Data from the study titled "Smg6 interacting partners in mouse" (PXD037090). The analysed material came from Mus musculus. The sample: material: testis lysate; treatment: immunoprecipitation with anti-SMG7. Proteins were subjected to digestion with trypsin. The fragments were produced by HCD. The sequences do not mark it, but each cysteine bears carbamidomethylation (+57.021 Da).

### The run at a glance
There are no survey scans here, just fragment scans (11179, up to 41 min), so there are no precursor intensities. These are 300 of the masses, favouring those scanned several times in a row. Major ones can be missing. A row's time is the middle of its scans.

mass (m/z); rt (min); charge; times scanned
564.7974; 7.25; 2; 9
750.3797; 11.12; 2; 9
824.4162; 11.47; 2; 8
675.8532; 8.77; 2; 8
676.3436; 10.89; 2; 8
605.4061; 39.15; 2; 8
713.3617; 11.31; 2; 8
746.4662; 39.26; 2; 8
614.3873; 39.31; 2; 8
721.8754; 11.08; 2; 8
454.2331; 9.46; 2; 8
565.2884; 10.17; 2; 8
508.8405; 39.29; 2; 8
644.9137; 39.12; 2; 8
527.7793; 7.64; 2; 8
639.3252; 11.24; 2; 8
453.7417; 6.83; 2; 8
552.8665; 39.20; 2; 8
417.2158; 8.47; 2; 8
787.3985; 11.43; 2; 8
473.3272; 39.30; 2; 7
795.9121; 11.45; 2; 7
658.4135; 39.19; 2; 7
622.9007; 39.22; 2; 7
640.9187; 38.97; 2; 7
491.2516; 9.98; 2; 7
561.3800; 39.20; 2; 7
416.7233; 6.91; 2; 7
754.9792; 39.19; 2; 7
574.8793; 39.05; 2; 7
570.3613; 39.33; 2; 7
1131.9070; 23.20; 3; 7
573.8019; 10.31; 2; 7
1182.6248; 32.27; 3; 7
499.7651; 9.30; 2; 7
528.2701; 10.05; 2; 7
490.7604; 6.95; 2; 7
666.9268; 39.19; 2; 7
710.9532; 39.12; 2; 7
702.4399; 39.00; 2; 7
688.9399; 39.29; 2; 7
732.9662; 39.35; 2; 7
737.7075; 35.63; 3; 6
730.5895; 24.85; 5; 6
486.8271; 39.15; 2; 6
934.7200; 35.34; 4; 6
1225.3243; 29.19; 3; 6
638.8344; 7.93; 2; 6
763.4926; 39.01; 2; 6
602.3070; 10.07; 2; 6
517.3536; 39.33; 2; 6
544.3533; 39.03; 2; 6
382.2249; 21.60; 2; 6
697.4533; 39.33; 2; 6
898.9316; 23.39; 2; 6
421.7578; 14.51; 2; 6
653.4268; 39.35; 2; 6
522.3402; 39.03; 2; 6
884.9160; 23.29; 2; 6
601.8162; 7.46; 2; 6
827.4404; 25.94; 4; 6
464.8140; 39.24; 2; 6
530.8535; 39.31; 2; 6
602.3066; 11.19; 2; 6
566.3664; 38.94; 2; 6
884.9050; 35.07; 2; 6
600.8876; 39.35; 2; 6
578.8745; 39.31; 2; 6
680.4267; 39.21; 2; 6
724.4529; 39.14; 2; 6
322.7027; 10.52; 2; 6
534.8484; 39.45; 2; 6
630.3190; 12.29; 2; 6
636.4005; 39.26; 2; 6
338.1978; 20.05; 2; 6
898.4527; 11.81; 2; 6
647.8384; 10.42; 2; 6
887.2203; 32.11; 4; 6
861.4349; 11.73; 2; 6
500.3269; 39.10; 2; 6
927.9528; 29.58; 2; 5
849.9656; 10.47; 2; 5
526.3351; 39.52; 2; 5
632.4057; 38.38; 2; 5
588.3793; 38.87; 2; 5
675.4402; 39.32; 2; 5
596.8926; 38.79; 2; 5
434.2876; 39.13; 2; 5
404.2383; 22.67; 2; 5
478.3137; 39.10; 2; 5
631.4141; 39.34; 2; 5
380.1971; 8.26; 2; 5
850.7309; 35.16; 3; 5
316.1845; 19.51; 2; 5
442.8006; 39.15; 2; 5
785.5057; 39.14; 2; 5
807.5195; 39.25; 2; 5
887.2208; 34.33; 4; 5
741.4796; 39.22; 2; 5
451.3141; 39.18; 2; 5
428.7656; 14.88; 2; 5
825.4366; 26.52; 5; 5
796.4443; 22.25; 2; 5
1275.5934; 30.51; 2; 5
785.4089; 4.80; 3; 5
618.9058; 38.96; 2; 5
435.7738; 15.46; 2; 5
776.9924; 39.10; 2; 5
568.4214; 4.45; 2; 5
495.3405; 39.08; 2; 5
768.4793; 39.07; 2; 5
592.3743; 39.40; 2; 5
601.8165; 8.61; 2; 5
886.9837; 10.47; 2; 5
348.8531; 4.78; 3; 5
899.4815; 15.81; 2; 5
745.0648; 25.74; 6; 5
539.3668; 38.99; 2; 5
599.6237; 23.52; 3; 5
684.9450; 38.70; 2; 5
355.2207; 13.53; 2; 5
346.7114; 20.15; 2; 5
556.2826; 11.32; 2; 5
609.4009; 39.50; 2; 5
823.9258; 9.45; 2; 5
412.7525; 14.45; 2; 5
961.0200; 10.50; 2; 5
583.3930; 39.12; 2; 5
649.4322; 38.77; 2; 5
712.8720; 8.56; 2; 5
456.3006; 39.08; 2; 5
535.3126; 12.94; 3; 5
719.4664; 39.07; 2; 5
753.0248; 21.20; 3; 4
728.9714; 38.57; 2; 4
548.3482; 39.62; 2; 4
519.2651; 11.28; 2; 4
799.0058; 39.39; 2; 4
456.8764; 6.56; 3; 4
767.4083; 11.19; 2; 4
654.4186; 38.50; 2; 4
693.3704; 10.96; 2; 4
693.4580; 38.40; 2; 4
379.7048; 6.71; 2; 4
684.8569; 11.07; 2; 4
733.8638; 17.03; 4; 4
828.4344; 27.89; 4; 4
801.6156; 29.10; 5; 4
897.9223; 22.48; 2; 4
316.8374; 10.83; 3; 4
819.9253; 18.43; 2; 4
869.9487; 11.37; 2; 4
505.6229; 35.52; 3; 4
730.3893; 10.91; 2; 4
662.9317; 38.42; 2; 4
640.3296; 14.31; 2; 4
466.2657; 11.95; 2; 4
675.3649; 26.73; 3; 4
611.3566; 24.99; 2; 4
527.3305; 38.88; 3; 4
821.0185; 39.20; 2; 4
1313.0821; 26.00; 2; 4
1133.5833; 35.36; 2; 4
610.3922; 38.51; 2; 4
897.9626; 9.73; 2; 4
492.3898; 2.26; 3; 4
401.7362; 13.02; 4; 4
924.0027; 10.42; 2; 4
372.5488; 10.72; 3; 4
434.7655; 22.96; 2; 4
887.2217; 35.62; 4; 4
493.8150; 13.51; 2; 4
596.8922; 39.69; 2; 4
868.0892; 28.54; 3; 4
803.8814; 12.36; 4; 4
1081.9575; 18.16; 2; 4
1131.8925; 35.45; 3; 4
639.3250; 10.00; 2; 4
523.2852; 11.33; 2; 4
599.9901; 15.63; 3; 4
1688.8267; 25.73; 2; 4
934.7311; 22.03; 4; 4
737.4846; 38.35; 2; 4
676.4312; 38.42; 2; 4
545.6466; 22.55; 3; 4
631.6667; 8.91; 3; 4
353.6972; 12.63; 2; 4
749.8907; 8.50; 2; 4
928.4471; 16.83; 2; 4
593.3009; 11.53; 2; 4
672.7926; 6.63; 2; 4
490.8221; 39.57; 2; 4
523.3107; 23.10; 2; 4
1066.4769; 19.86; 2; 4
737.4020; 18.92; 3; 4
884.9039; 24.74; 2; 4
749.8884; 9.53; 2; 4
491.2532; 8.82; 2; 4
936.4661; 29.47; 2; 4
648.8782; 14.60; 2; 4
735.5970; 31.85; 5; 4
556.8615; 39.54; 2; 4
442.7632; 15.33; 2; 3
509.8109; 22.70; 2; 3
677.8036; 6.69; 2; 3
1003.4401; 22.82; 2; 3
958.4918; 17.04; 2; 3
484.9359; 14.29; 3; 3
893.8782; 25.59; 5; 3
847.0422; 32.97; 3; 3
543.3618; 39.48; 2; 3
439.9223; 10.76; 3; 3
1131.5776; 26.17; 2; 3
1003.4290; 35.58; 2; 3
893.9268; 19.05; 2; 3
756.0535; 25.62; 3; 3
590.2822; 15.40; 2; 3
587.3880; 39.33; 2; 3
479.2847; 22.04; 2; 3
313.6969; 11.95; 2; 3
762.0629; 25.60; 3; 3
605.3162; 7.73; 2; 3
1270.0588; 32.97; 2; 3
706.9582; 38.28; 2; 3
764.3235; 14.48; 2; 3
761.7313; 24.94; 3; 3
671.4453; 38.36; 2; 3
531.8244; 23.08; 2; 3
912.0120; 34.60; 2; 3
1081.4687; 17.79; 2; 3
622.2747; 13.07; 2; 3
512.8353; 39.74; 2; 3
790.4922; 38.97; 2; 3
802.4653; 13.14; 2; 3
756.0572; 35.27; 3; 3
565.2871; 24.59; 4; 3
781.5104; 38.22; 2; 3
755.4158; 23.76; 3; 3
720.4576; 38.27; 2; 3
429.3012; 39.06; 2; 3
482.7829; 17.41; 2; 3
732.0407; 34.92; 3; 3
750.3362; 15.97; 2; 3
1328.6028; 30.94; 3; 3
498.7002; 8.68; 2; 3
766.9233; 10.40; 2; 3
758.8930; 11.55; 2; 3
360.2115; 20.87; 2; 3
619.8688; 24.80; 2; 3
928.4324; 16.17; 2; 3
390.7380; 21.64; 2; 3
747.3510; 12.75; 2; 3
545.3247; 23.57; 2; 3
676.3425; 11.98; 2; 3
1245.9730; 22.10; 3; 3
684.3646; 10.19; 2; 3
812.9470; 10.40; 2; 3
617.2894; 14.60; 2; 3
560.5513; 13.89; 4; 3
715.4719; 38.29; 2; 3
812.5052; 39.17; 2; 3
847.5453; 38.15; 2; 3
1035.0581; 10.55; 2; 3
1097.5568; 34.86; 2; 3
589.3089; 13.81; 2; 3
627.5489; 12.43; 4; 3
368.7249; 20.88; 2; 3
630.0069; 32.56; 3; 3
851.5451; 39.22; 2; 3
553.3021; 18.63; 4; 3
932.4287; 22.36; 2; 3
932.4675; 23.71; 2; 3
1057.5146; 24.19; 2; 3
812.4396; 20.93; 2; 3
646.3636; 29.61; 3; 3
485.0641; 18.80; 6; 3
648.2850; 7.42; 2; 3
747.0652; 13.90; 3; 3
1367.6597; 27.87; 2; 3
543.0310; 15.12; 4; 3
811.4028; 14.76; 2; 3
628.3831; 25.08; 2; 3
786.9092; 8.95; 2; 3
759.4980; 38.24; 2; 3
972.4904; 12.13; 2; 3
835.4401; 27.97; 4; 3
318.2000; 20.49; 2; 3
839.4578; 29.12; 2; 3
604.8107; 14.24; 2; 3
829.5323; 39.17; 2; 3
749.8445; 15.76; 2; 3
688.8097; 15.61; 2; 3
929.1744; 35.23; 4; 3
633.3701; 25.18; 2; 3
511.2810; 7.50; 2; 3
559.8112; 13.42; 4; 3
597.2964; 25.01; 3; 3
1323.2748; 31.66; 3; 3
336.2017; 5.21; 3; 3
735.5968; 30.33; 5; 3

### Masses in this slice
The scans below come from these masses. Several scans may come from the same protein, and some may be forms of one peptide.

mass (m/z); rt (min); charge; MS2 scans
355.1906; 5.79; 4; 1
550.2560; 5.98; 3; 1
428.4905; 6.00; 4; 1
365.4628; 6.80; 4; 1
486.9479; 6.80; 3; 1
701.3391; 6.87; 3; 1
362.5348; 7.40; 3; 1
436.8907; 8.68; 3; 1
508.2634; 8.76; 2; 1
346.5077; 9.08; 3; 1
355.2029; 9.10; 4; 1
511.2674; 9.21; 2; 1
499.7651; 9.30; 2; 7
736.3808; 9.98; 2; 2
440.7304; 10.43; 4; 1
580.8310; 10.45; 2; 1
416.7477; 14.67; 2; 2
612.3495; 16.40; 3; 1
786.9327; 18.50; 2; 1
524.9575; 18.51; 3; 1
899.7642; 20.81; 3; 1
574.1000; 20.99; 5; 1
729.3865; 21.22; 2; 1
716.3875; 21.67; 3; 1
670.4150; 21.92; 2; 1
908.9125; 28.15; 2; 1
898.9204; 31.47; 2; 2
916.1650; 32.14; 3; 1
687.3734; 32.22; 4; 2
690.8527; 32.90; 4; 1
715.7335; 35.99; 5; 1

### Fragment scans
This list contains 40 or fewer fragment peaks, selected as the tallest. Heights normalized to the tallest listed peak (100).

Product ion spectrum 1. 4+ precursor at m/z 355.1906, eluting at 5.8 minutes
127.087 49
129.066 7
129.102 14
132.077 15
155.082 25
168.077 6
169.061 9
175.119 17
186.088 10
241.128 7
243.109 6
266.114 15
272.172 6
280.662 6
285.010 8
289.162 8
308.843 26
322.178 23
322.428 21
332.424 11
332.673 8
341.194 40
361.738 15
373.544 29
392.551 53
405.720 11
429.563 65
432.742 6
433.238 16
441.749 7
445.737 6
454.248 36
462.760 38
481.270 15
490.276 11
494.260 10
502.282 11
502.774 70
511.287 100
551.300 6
Match: GGQGPPPPRRENR (0.99)
Protein: Protein PRRC2A (Prrc2a, Q7TSC1)
Explained peaks: 127.087 is internal-GP-CO; 155.082 is internal-GP; 175.119 is y1; 186.088 is internal-GQ; 243.109 is b3; 289.162 is y2; 308.843 is y7 3+; 341.194 is y8 3+; 373.544 is y9 3+; 392.551 is y10 3+; 405.720 is y6-NH3 2+; 454.248 is y12 3+; 462.760 is y7 2+; 502.282 is y8-H2O 2+; 502.774 is y8-NH3 2+; 511.287 is y8 2+; 551.300 is y9-NH3 2+

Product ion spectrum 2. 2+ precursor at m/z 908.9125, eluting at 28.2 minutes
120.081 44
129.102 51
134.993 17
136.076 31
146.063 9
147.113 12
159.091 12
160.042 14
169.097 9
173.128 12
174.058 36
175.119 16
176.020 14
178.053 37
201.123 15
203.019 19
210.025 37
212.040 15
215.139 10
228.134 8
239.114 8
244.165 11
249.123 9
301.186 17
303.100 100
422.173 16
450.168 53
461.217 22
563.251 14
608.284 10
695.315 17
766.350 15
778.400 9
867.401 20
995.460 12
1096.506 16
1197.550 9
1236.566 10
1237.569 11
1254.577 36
Match: (ac)-MEFLGTTQTASFCGPK (0.99)
Protein: Tektin-5 (Tekt5, G5E8A8)
Explained peaks: 120.081 is imm(F); 129.102 is y1-H2O; 146.063 is a1; 147.113 is y1; 174.058 is b1; 244.165 is y2; 301.186 is y3; 303.100 is b2; 422.173 is a3; 450.168 is b3; 461.217 is y4; 563.251 is b4; 608.284 is y5; 695.315 is y6; 766.350 is y7; 867.401 is y8; 995.460 is y9; 1096.506 is y10; 1197.550 is y11; 1236.566 is y12-H2O; 1237.569 is y12-H2O isotope; 1254.577 is y12

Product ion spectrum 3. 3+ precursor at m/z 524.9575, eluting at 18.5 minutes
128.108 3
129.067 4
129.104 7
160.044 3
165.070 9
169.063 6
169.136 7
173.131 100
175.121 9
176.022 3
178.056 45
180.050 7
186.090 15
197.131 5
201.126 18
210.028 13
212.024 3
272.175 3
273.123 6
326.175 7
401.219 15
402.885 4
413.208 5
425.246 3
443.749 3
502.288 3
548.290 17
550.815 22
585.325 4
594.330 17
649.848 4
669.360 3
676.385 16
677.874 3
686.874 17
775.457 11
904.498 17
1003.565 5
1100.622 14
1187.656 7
Match: SLGQSPVEVKFPER (0.90)
Protein: Dipeptidase 3 (Dpep3, Q9DA79)
Explained peaks: 169.136 is internal-PV-CO; 173.131 is a2; 175.121 is y1; 186.090 is internal-GQ; 197.131 is internal-PV; 201.126 is b2; 273.123 is internal-GQS; 326.175 is internal-PVE; 401.219 is y3; 413.208 is internal-SPVE; 425.246 is internal-PVEV; 443.749 is y7-H2O 2+; 502.288 is y8 2+; 548.290 is y4; 550.815 is y9 2+; 585.325 is y10-H2O 2+; 594.330 is y10 2+; 649.848 is y11-NH3 2+; 669.360 is b7; 676.385 is y5; 677.874 is y12-H2O 2+; 686.874 is y12 2+; 775.457 is y6; 904.498 is y7; 1003.565 is y8; 1100.622 is y9; 1187.656 is y10

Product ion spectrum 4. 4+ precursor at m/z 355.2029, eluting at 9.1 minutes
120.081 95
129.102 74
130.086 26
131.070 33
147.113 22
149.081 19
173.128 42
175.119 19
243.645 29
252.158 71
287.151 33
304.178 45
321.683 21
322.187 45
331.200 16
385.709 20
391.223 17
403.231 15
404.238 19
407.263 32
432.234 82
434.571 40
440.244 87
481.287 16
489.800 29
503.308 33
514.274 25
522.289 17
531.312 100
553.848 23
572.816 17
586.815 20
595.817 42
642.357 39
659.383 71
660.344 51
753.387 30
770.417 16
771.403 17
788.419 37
Match: VFRQVEQVREK (0.99)
Protein: Dipeptidase 3 (Dpep3, Q9DA79)
Explained peaks: 120.081 is imm(F); 129.102 is y1-H2O; 130.086 is y1-NH3; 147.113 is y1; 321.683 is y5-NH3 2+; 385.709 is y6-H2O 2+; 391.223 is y9 3+; 432.234 is internal-FRQ; 440.244 is y10 3+; 514.274 is b4-NH3; 642.357 is y5-NH3; 659.383 is y5; 770.417 is y6-H2O; 771.403 is y6-NH3; 788.419 is y6

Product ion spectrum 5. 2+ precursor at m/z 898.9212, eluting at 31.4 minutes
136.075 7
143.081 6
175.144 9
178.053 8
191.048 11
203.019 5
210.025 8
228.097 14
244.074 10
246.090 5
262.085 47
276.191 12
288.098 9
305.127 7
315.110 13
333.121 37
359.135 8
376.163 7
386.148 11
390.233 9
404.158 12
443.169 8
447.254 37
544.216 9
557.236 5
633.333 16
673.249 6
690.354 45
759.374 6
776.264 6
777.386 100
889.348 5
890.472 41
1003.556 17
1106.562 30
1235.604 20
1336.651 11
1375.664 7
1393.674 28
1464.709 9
Match: ASGYAFSSYWMNWVK (0.60)
Protein: Immunoglobulin heavy variable 1-80 (Ighv1-80, A0A075B5Y3), if the peptide is right
Explained peaks: 136.075 is imm(Y)

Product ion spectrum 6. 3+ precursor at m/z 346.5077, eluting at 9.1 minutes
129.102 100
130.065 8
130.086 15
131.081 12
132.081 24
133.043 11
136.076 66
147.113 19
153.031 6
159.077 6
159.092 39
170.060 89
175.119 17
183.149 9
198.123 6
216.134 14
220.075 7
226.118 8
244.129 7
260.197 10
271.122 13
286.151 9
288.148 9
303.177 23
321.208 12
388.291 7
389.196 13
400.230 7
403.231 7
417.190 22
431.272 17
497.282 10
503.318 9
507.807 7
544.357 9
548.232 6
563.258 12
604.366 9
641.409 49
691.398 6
Match: WCSTDKIK (0.99)
Protein: LY6/PLAUR domain containing 9 (Lypd9, Q8C5Z9)
Explained peaks: 129.102 is y1-H2O; 130.086 is y1-NH3; 133.043 is imm(C(cam)); 147.113 is y1; 159.092 is imm(W); 260.197 is y2; 388.291 is y3; 503.318 is y4; 604.366 is y5; 691.398 is y6

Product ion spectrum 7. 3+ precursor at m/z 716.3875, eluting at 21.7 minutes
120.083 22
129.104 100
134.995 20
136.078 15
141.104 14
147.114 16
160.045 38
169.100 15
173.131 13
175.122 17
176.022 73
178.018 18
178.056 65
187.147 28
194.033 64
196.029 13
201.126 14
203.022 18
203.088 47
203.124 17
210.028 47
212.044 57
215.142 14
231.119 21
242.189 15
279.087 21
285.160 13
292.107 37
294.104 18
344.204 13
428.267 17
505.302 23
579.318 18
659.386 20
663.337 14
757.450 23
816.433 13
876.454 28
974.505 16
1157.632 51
Match: MM(ox)SNGILKVPAINVNDSVTK (0.55); else M(ox)MSNGILKVPAINVNDSVTK (0.35)
The site of the modification is ambiguous.
Protein: Adenosylhomocysteinase (Ahcy, P50247)
Explained peaks (top candidate): 129.104 is y1-H2O; 147.114 is y1; 279.087 is b2; 579.318 is y11 2+; 663.337 is y6; 876.454 is y8; 1157.632 is y11

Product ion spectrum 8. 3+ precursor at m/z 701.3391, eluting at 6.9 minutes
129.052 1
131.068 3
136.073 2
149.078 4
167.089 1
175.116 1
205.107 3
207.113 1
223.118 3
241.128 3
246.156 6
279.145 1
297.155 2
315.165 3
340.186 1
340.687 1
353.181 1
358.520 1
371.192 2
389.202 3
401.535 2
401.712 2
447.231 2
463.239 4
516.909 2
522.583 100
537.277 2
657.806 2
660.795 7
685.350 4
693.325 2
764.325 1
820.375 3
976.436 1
Match: none found

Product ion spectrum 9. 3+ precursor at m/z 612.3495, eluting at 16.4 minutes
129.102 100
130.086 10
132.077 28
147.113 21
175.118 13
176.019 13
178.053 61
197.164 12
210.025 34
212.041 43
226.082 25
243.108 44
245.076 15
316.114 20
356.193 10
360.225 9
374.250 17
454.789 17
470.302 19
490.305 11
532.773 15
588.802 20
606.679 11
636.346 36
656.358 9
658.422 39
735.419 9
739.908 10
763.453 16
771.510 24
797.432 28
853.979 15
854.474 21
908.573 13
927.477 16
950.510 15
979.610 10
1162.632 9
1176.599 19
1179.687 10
Match: KLDEAVAEAHLGKLNVK (0.99)
Protein: Adenosylhomocysteinase (Ahcy, P50247)
Explained peaks: 129.102 is y1-H2O; 130.086 is y1-NH3; 147.113 is y1; 316.114 is internal-DEA; 360.225 is y3; 454.789 is y8 2+; 490.305 is y9 2+; 532.773 is b10 2+; 606.679 is precursor-NH3 3+; 656.358 is b6; 658.422 is y6; 739.908 is y14 2+; 771.510 is y7; 797.432 is y15 2+; 853.979 is y16 2+; 854.474 is y16 2+ isotope; 908.573 is y8; 927.477 is b9; 979.610 is y9; 1179.687 is y11
Further peaks fit a co-eluting peptide: NQVAMNPQNTVFDAKR/3 at m/z 611.64, with 175.118 is y1; 243.108 is b2; 374.250 is y3; 636.346 is y5; 735.419 is y6; 950.510 is y8

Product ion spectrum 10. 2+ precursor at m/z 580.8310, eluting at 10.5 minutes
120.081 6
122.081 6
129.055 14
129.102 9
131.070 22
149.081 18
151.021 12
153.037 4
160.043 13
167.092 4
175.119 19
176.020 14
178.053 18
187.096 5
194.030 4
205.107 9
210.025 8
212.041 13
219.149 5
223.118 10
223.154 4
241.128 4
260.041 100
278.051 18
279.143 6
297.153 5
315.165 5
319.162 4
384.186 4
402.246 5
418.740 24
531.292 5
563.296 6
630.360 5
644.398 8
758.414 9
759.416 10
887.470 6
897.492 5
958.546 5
Match: VFRQVEQVR (0.99)
Protein: Dipeptidase 3 (Dpep3, Q9DA79) (or a close relative)
Explained peaks: 120.081 is imm(F); 175.119 is y1; 219.149 is a2; 402.246 is y3; 531.292 is y4; 758.414 is y6; 759.416 is b6; 887.470 is b7; 897.492 is y7-NH3

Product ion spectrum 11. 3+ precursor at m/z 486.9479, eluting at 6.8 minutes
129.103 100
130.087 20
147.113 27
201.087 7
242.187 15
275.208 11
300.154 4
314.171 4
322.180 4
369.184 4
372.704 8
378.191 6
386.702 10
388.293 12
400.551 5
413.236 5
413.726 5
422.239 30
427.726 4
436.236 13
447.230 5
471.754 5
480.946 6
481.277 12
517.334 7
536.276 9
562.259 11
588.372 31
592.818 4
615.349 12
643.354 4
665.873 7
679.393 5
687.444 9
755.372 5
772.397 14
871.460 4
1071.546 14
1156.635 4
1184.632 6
Match: SVSCLKPVAIVGTK (0.40)
Explained peaks: 129.103 is y1-H2O; 130.087 is y1-NH3; 147.113 is y1; 378.191 is b7-NH3 2+; 386.702 is b7 2+; 427.726 is b8-NH3 2+; 436.236 is b8 2+; 471.754 is b9 2+; 480.946 is precursor-H2O 3+; 481.277 is precursor-NH3 3+; 517.334 is y5; 588.372 is y6; 687.444 is y7; 755.372 is b7-NH3; 772.397 is b7; 871.460 is b8

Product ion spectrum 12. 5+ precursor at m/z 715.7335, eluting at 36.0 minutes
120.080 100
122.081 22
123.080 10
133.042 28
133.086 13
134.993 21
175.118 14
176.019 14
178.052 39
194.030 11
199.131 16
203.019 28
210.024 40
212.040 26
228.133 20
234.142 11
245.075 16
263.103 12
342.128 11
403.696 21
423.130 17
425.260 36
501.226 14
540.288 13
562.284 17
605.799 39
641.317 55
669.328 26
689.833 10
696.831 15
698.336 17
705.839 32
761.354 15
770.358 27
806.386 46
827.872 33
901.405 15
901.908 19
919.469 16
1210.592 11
Match: LNGTDPEDVIRNAFACFDEEASGFIHEDHLR (0.99)
Protein: Myosin regulatory light polypeptide 9 (Myl9, Q9CQ19)
Explained peaks: 120.080 is imm(F); 133.042 is imm(C(cam)); 175.118 is y1; 228.133 is b2; 245.075 is internal-ED; 263.103 is internal-FD; 342.128 is internal-DPE; 403.696 is y6 2+; 423.130 is internal-CFD; 425.260 is y3; 501.226 is b5; 540.288 is y4; 562.284 is y9 2+; 605.799 is b11 2+; 641.317 is y11 2+; 669.328 is y5; 689.833 is b13-NH3 2+; 696.831 is y12-H2O 2+; 698.336 is b13 2+; 705.839 is y12 2+; 761.354 is y13-H2O 2+; 770.358 is y13 2+; 806.386 is y6; 827.872 is y14 2+; 901.405 is y15 2+; 901.908 is y15 2+ isotope; 919.469 is y7; 1210.592 is b11

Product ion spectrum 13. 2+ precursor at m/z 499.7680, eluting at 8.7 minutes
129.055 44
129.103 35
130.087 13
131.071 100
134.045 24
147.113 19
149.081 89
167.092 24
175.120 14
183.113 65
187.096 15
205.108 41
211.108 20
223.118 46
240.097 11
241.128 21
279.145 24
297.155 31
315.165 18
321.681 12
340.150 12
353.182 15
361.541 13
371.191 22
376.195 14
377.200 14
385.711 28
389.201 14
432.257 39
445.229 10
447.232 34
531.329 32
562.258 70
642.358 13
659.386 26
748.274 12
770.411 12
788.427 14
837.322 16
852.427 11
Against scan 4, the neutral mass is about 419.26 Da lighter. Shared peaks include scan 4's y1, y5 and y6.
Match: (pyro)-QVEQVREK (0.99)
Protein: Dipeptidase 3 (Dpep3, Q9DA79)
Explained peaks: 129.103 is y1-H2O; 130.087 is y1-NH3; 147.113 is y1; 183.113 is a2; 211.108 is b2; 321.681 is y5-NH3 2+; 340.150 is b3; 385.711 is y6-H2O 2+; 432.257 is y3; 531.329 is y4; 642.358 is y5-NH3; 659.386 is y5; 770.411 is y6-H2O; 788.427 is y6; 852.427 is b7

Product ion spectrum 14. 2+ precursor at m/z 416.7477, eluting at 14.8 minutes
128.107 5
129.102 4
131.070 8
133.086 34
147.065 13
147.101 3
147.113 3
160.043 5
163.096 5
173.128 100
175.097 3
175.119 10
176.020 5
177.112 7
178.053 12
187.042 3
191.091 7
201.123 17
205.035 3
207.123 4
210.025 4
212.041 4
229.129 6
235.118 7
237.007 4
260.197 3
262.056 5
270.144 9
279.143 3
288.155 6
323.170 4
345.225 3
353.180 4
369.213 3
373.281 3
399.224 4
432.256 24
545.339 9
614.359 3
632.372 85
Match: SISISVAR (0.85)
Protein: Keratin, type II cytoskeletal 1 (KRT1, P04264, Homo sapiens) (or a close relative), a common contaminant
Explained peaks: 173.128 is a2; 175.119 is y1; 201.123 is b2; 229.129 is y2-NH3; 270.144 is b3-H2O; 288.155 is b3; 345.225 is y3; 432.256 is y4; 545.339 is y5; 614.359 is y6-H2O; 632.372 is y6

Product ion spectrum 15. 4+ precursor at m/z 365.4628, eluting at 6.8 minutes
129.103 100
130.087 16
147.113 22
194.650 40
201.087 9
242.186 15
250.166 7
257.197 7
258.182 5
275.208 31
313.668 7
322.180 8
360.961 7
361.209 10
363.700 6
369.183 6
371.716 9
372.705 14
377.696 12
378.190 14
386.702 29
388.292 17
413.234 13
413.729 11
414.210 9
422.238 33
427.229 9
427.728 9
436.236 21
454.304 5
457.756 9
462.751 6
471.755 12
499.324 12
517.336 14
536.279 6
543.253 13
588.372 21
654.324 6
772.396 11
Match: SVSCLKPVAIVGTK (0.40)
Explained peaks: 129.103 is y1-H2O; 130.087 is y1-NH3; 147.113 is y1; 250.166 is y5-H2O 2+; 360.961 is precursor-H2O 4+; 361.209 is precursor-NH3 4+; 377.696 is b7-H2O 2+; 378.190 is b7-NH3 2+; 386.702 is b7 2+; 427.229 is b8-H2O 2+; 427.728 is b8-NH3 2+; 436.236 is b8 2+; 462.751 is b9-H2O 2+; 471.755 is b9 2+; 499.324 is y5-H2O; 517.336 is y5; 588.372 is y6; 772.396 is b7

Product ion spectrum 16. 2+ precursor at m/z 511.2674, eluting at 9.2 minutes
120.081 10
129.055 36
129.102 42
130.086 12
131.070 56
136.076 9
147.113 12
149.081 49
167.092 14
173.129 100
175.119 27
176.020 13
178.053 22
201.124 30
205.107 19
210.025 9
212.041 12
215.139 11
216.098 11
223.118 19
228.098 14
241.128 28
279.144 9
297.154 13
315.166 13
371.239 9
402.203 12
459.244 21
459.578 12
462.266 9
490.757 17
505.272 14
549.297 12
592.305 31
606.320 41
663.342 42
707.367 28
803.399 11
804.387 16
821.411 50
Match: SLNTGSSSIR (0.99)
Protein: TRAF-type zinc finger domain-containing protein 1 (Trafd1, Q3UDK1)
Explained peaks: 173.129 is a2; 175.119 is y1; 201.124 is b2; 216.098 is internal-NT; 297.154 is b3-H2O; 315.166 is b3; 402.203 is y8-H2O 2+; 462.266 is y4; 549.297 is y5; 606.320 is y6; 707.367 is y7; 803.399 is y8-H2O; 804.387 is y8-NH3; 821.411 is y8

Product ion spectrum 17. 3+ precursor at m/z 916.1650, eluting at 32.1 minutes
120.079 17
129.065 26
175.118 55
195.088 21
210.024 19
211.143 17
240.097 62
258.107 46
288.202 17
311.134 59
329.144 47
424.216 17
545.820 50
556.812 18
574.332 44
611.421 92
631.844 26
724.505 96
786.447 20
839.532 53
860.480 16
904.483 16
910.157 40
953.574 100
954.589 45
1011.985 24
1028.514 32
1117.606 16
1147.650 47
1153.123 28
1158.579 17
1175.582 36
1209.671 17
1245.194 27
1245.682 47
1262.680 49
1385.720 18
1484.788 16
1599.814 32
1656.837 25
Match: EQALALMRDFPLVDGHNDLPLLLR (0.99)
Protein: Dipeptidase 3 (Dpep3, Q9DA79)
Explained peaks: 120.079 is imm(F); 175.118 is y1; 195.088 is internal-GH; 211.143 is internal-PL; 240.097 is b2-H2O; 258.107 is b2; 288.202 is y2; 311.134 is b3-H2O; 329.144 is b3; 424.216 is b4-H2O; 545.820 is y9 2+; 574.332 is y10 2+; 611.421 is y5; 631.844 is y11 2+; 724.505 is y6; 786.447 is y14 2+; 839.532 is y7; 910.157 is precursor-H2O 3+; 953.574 is y8; 1011.985 is b18 2+; 1028.514 is b9; 1117.606 is y19 2+; 1147.650 is y10; 1153.123 is y20 2+; 1175.582 is b10; 1209.671 is y21 2+; 1245.194 is y22 2+; 1262.680 is y11; 1385.720 is b12; 1484.788 is b13; 1599.814 is b14; 1656.837 is b15

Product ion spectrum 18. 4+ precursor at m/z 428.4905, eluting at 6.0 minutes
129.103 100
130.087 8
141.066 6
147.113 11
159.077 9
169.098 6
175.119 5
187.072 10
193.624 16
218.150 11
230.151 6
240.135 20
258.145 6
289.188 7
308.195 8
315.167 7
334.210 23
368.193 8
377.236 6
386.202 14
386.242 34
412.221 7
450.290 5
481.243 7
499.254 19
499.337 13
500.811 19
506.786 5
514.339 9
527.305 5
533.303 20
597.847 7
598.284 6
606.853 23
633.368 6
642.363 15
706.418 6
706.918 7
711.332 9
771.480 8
Match: KENPNQTAVIKPFPK (0.50); else GAILTTM(ox)LATRNFSAK (0.10)
More than one peptide fits the precursor and some of the fragments.
Protein: Metabotropic glutamate receptor 5 (Grm5, Q3UVX5), if the peptide is right
Explained peaks (top candidate): 129.103 is y1-H2O; 130.087 is y1-NH3; 147.113 is y1; 230.151 is a2; 240.135 is b2-H2O; 258.145 is b2; 334.210 is y9 3+; 450.290 is y8 2+; 500.811 is y9 2+; 711.332 is b6

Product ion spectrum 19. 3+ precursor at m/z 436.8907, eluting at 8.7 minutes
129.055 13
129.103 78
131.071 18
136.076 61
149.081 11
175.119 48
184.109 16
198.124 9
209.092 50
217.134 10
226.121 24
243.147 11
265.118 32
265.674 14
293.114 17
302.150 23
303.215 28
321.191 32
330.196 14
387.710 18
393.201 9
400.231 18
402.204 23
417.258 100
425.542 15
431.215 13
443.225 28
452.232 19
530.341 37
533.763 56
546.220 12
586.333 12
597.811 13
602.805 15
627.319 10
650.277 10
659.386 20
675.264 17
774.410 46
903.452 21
Match: NKYEDEINKR (0.99)
Protein: Keratin, type II cytoskeletal 1 (KRT1, P04264, Homo sapiens) (or a close relative), a common contaminant
Explained peaks: 136.076 is imm(Y); 175.119 is y1; 226.121 is b2-NH3; 243.147 is b2; 265.118 is internal-YE-CO; 265.674 is y4 2+; 293.114 is internal-YE; 303.215 is y2; 321.191 is y5-H2O 2+; 330.196 is y5 2+; 387.710 is y6 2+; 400.231 is y3-NH3; 417.258 is y3; 431.215 is precursor-NH3 3+; 443.225 is y7-H2O 2+; 452.232 is y7 2+; 530.341 is y4; 533.763 is y8 2+; 597.811 is y9 2+; 650.277 is b5; 659.386 is y5; 774.410 is y6; 903.452 is y7

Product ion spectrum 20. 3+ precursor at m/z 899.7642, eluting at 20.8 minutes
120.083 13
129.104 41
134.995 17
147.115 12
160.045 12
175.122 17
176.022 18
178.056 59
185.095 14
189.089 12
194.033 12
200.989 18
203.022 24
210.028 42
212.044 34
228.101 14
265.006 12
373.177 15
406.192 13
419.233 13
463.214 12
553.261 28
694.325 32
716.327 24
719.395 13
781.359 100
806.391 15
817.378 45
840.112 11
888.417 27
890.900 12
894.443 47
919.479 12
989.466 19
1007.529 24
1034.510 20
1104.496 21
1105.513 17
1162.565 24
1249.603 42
Match: no peptide assigned

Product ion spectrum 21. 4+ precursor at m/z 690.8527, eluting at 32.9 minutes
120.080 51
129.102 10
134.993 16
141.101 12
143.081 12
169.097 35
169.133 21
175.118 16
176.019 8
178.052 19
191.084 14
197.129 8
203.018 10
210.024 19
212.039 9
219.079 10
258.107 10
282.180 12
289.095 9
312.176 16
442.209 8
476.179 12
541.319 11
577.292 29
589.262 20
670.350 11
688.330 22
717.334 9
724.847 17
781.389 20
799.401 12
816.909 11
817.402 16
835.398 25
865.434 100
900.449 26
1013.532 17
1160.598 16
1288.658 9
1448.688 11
Match: SMEQIVFPVPAICQFLTEETKHR (0.99)
Protein: Inositol 1,4,5-trisphosphate-gated calcium channel ITPR3 (Itpr3, P70227)
Explained peaks: 120.080 is imm(F); 141.101 is internal-PA-CO; 169.097 is internal-PA; 169.133 is internal-PV-CO; 175.118 is y1; 191.084 is a2; 197.129 is internal-PV; 219.079 is b2; 258.107 is internal-EQ; 282.180 is internal-PAI; 289.095 is internal-CQ; 312.176 is y2; 442.209 is internal-PAIC; 476.179 is b4; 541.319 is y4; 577.292 is y14 3+; 589.262 is b5; 688.330 is b6; 717.334 is internal-PAICQF; 724.847 is y11 2+; 781.389 is y12 2+; 799.401 is y6; 816.909 is y13 2+; 835.398 is b7; 865.434 is y14 2+; 900.449 is y7; 1013.532 is y8; 1160.598 is y9; 1288.658 is y10; 1448.688 is y11

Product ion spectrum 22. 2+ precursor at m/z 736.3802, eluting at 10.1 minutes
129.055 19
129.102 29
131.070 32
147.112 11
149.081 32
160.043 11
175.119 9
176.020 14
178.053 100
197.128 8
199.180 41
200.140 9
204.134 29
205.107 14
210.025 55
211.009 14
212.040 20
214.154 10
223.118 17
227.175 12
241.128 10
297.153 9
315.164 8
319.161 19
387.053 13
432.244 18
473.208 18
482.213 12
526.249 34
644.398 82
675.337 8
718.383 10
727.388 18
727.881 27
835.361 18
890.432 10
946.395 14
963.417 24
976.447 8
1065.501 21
Match: QLEEEQQALQKK (0.60)
Protein: Tropomyosin beta chain (Tpm2, P58774), if the peptide is right
Explained peaks: 129.102 is y1-H2O; 147.112 is y1; 214.154 is a2; 727.388 is precursor-H2O 2+; 727.881 is precursor-NH3 2+

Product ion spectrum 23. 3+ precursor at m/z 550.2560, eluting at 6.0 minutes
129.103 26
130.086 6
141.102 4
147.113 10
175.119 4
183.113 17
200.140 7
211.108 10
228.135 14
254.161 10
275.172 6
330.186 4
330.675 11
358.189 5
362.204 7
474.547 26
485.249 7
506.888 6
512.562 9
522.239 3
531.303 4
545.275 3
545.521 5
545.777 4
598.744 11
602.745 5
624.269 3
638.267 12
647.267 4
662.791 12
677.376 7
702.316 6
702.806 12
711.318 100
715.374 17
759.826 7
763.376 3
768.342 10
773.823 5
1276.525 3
Match: INPKDRCENCSGAK (0.99)
Protein: DnaJ homolog subfamily A member 4 (Dnaja4, Q9JMC3)
Explained peaks: 129.103 is y1-H2O; 130.086 is y1-NH3; 147.113 is y1; 200.140 is a2; 211.108 is b2-NH3; 228.135 is b2; 275.172 is y3; 362.204 is y4; 474.547 is y12 3+; 512.562 is y13 3+; 522.239 is y5; 598.744 is y10 2+; 662.791 is y11 2+; 702.316 is y12-H2O 2+; 702.806 is y12-NH3 2+; 711.318 is y12 2+; 759.826 is y13-NH3 2+; 768.342 is y13 2+

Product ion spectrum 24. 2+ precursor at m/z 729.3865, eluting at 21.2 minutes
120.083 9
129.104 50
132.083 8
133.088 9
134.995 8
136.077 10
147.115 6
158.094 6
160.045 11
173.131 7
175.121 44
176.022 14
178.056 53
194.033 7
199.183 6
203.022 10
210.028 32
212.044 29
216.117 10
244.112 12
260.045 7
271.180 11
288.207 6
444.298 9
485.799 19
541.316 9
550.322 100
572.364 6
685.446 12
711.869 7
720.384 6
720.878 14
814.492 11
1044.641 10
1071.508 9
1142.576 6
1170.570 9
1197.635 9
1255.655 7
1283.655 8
Match: GWDERELQGVLR (0.99)
Protein: Dipeptidase 3 (Dpep3, Q9DA79)
Explained peaks: 158.094 is y1-NH3; 175.121 is y1; 216.117 is a2; 244.112 is b2; 271.180 is y2-NH3; 288.207 is y2; 444.298 is y4; 485.799 is y8 2+; 541.316 is y9-H2O 2+; 550.322 is y9 2+; 572.364 is y5; 685.446 is y6; 720.384 is precursor-H2O 2+; 720.878 is precursor-NH3 2+; 814.492 is y7; 1071.508 is b9; 1142.576 is a10; 1170.570 is b10; 1197.635 is y10-NH3; 1255.655 is a11; 1283.655 is b11

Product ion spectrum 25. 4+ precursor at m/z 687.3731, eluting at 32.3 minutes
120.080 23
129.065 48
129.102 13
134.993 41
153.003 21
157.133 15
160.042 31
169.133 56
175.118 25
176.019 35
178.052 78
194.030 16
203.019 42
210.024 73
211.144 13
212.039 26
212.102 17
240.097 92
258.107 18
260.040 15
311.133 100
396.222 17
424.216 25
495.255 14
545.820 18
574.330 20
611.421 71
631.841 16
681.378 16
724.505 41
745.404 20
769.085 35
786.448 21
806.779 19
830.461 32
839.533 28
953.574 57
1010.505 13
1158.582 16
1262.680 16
Same neutral mass as scan 17, at another charge and at about the same time. The peaks in common include scan 17's y6, y7, y8, y9 2+, y10 2+, y11, y11 2+ and y14 2+.
Match: EQALALMRDFPLVDGHNDLPLLLR (0.99)
Protein: Dipeptidase 3 (Dpep3, Q9DA79)
Explained peaks: 120.080 is imm(F); 175.118 is y1; 211.144 is internal-PL; 240.097 is b2-H2O; 258.107 is b2; 311.133 is b3-H2O; 424.216 is b4-H2O; 495.255 is b5-H2O; 545.820 is y9 2+; 574.330 is y10 2+; 611.421 is y5; 631.841 is y11 2+; 681.378 is y12 2+; 724.505 is y6; 745.404 is y19 3+; 769.085 is y20 3+; 786.448 is y14 2+; 806.779 is y21 3+; 830.461 is y22 3+; 839.533 is y7; 953.574 is y8; 1010.505 is b9-H2O; 1262.680 is y11

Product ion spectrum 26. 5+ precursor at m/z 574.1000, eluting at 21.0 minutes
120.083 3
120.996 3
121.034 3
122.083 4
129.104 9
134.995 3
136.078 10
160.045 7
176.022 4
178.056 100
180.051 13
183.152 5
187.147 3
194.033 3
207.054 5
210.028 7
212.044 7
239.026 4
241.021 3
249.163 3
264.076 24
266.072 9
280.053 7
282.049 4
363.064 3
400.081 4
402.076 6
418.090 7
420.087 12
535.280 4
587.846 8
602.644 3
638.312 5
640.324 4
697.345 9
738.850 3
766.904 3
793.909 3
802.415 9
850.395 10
Match: LTEKQAQYLGMPINGPFKPDHYRY (0.60)
Protein: Adenosylhomocysteinase (Ahcy, P50247), if the peptide is right
Explained peaks: 120.083 is imm(F); 136.078 is imm(Y); 187.147 is a2; 535.280 is y13 3+; 638.312 is y4; 640.324 is y10 2+; 697.345 is y11 2+; 793.909 is y13-NH3 2+; 802.415 is y13 2+; 850.395 is y6

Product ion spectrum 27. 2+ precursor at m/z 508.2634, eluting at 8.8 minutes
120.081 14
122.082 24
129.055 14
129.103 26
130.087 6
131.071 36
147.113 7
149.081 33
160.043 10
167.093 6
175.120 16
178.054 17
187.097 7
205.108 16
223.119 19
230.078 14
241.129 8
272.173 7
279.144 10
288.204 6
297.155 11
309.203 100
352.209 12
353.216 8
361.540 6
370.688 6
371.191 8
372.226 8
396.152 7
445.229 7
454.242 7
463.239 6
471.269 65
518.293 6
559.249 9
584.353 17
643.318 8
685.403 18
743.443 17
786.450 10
Match: DNTTLPAQR (0.99)
Protein: Protein chibby homolog 2 (Cby2, Q32MG2)
Explained peaks: 175.120 is y1; 230.078 is b2; 297.155 is internal-PAQ; 454.242 is y4-NH3; 471.269 is y4; 584.353 is y5; 685.403 is y6; 786.450 is y7

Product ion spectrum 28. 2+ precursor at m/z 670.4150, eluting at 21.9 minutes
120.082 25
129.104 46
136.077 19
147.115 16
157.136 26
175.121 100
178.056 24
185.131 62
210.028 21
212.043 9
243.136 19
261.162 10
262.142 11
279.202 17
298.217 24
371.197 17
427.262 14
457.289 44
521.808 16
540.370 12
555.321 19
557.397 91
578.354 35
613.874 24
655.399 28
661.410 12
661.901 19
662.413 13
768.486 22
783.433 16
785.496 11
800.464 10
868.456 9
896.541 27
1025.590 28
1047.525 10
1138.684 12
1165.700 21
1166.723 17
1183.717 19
Match: LALEQIDLIRR (0.90)
Protein: Dipeptidase 3 (Dpep3, Q9DA79)
Explained peaks: 157.136 is a2; 175.121 is y1; 185.131 is b2; 243.136 is internal-LE; 298.217 is b3; 371.197 is internal-LEQ; 427.262 is b4; 457.289 is y7 2+; 521.808 is y8 2+; 540.370 is y4-NH3; 555.321 is b5; 557.397 is y4; 578.354 is y9 2+; 613.874 is y10 2+; 655.399 is y5-NH3; 661.410 is precursor-H2O 2+; 661.901 is precursor-NH3 2+; 768.486 is y6-NH3; 783.433 is b7; 896.541 is y7-NH3; 1025.590 is y8-NH3; 1138.684 is y9-NH3; 1165.700 is b10

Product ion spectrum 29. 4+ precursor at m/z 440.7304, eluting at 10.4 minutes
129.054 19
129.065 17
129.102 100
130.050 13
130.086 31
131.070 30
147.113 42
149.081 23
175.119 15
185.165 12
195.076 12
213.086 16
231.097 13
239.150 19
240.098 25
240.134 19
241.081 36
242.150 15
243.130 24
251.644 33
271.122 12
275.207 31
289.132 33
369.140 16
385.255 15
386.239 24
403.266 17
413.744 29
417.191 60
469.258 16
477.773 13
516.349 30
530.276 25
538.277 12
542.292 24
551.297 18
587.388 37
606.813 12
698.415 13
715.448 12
Match: CKQLEEEQQALQKK (0.99)
Protein: Tropomyosin beta chain (Tpm2, P58774)
Explained peaks: 129.102 is y1-H2O; 130.086 is y1-NH3; 147.113 is y1; 239.150 is y6 3+; 242.150 is internal-QL; 271.122 is b2-H2O; 275.207 is y2; 289.132 is b2; 385.255 is y3-H2O; 386.239 is y3-NH3; 403.266 is y3; 413.744 is y7-NH3 2+; 417.191 is b3; 477.773 is y8-H2O 2+; 516.349 is y4; 530.276 is b4; 542.292 is y9-H2O 2+; 551.297 is y9 2+; 587.388 is y5; 606.813 is y10-H2O 2+; 698.415 is y6-NH3; 715.448 is y6

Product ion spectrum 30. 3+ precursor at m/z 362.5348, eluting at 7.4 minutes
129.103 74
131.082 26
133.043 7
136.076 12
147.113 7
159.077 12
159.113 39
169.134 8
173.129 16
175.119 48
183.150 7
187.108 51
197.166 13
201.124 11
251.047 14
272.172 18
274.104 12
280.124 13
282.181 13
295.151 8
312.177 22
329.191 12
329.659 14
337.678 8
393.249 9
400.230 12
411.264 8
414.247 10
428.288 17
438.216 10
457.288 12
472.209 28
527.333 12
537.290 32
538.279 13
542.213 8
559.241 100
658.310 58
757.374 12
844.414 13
Match: KLSVVSCHR (0.99)
Protein: Uncharacterized protein (4921513D11Rik, Q9D5W3)
Explained peaks: 133.043 is imm(C(cam)); 159.113 is internal-SV-CO; 173.129 is internal-LS-CO; 175.119 is y1; 187.108 is internal-SV; 201.124 is internal-LS; 280.124 is y4 2+; 295.151 is y2-NH3; 312.177 is y2; 329.659 is y5 2+; 411.264 is b4-NH3; 428.288 is b4; 472.209 is y3; 542.213 is y4-NH3; 559.241 is y4; 658.310 is y5; 757.374 is y6; 844.414 is y7

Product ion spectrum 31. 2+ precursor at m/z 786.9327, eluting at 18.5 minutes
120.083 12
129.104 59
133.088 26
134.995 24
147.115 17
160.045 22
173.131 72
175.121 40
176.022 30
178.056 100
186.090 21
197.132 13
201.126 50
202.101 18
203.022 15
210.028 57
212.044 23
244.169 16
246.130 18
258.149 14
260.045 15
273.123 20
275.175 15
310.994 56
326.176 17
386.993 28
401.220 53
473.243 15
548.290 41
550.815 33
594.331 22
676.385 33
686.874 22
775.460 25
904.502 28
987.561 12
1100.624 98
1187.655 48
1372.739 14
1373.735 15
Same neutral mass as scan 3, in a different charge state and at about the same time. Shared peaks include scan 3's y5, y6, y7, y9, y9 2+, y10, y10 2+ and y12 2+.
Match: SLGQSPVEVKFPER (0.90)
Protein: Dipeptidase 3 (Dpep3, Q9DA79)
Explained peaks: 120.083 is imm(F); 173.131 is a2; 175.121 is y1; 186.090 is internal-GQ; 197.132 is internal-PV; 201.126 is b2; 258.149 is b3; 273.123 is internal-GQS; 326.176 is internal-PVE; 401.220 is y3; 473.243 is b5; 548.290 is y4; 550.815 is y9 2+; 594.331 is y10 2+; 676.385 is y5; 686.874 is y12 2+; 775.460 is y6; 904.502 is y7; 1100.624 is y9; 1187.655 is y10; 1372.739 is y12; 1373.735 is y12 isotope

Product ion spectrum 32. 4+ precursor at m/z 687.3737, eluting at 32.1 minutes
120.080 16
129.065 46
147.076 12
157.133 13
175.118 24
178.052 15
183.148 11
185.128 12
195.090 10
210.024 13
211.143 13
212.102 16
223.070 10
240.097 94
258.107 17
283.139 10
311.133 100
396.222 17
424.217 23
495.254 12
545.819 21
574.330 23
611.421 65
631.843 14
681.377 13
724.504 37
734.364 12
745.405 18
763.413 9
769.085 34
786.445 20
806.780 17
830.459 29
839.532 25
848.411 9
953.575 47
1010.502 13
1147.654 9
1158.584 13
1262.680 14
Same precursor as scan 25 and at about the same time. Shared peaks include scan 25's y11, y11 2+, y12 2+, y14 2+, y19 3+, y20 3+, y21 3+ and y22 3+.
Match: EQALALMRDFPLVDGHNDLPLLLR (0.99)
Protein: Dipeptidase 3 (Dpep3, Q9DA79)
Explained peaks: 120.080 is imm(F); 157.133 is internal-AL-CO; 175.118 is y1; 183.148 is internal-PL-CO; 185.128 is internal-AL; 211.143 is internal-PL; 240.097 is b2-H2O; 258.107 is b2; 311.133 is b3-H2O; 424.217 is b4-H2O; 495.254 is b5-H2O; 545.819 is y9 2+; 574.330 is y10 2+; 611.421 is y5; 631.843 is y11 2+; 681.377 is y12 2+; 724.504 is y6; 745.405 is y19 3+; 769.085 is y20 3+; 786.445 is y14 2+; 806.780 is y21 3+; 830.459 is y22 3+; 839.532 is y7; 953.575 is y8; 1010.502 is b9-H2O; 1147.654 is y10; 1262.680 is y11

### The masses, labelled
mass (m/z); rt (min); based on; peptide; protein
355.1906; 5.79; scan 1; GGQGPPPPRRENR; Prrc2a
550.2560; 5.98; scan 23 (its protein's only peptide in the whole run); INPKDRCENCSGAK; Dnaja4 (rests on one peptide)
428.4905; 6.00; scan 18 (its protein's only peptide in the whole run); KENPNQTAVIKPFPK (uncertain); Grm5, if the peptide is right (rests on one peptide)
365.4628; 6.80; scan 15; SVSCLKPVAIVGTK (only a guess); -
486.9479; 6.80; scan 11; SVSCLKPVAIVGTK (only a guess); -
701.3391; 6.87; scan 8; no label; -
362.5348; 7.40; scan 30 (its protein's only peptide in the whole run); KLSVVSCHR; Uncharacterized protein (Q9D5W3) (rests on one peptide)
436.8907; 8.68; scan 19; NKYEDEINKR; KRT1 of Homo sapiens (or a close relative), a contaminant
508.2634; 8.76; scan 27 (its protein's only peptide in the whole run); DNTTLPAQR; Cby2 (rests on one peptide)
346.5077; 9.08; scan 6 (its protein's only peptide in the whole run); WCSTDKIK; Lypd9 (rests on one peptide)
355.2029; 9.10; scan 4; VFRQVEQVREK; Dpep3
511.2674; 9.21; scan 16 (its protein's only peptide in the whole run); SLNTGSSSIR; Trafd1 (rests on one peptide)
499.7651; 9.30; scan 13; (pyro)-QVEQVREK; Dpep3
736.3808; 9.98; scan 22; QLEEEQQALQKK (uncertain); Tpm2, if the peptide is right
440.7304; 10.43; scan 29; CKQLEEEQQALQKK; Tpm2
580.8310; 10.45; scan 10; VFRQVEQVR; Dpep3 (or a close relative)
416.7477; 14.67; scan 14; SISISVAR; KRT1 of Homo sapiens (or a close relative), a contaminant
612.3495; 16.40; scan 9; KLDEAVAEAHLGKLNVK; Ahcy
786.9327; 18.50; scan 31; SLGQSPVEVKFPER; Dpep3
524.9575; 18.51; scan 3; SLGQSPVEVKFPER; Dpep3
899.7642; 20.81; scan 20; no label; -
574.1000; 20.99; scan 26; LTEKQAQYLGMPINGPFKPDHYRY (uncertain); Ahcy, if the peptide is right
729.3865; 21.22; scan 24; GWDERELQGVLR; Dpep3
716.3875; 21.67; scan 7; MM(ox)SNGILKVPAINVNDSVTK (site uncertain); Ahcy
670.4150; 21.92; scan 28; LALEQIDLIRR; Dpep3
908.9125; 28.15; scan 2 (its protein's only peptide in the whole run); (ac)-MEFLGTTQTASFCGPK; Tekt5 (rests on one peptide)
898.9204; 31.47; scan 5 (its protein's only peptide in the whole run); ASGYAFSSYWMNWVK (uncertain); Ighv1-80, if the peptide is right (rests on one peptide)
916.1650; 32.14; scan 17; EQALALMRDFPLVDGHNDLPLLLR; Dpep3
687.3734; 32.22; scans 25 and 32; EQALALMRDFPLVDGHNDLPLLLR; Dpep3
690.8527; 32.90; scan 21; SMEQIVFPVPAICQFLTEETKHR; Itpr3
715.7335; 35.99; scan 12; LNGTDPEDVIRNAFACFDEEASGFIHEDHLR; Myl9

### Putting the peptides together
- Scans 3, 4, 10, 13, 17, 24, 25, 28, 31 and 32: 7 peptides of Dipeptidase 3 (Dpep3, Q9DA79). These scans cover residues 79-102, 153-163, 384-395 and 401-425 of its 493 residues. 1 of the peptides could also come from a close relative.
- Scans 7 and 9: 2 peptides of Adenosylhomocysteinase (Ahcy, P50247). These scans cover residues 167-186 and 389-405 of its 432 residues. Scan 26 may belong here too.
- Scans 14 and 19: 2 peptides of Keratin, type II cytoskeletal 1 (KRT1, P04264, Homo sapiens), a common contaminant. These scans cover residues 75-82 and 268-277 of its 644 residues. 1 of the peptides could also come from a close relative.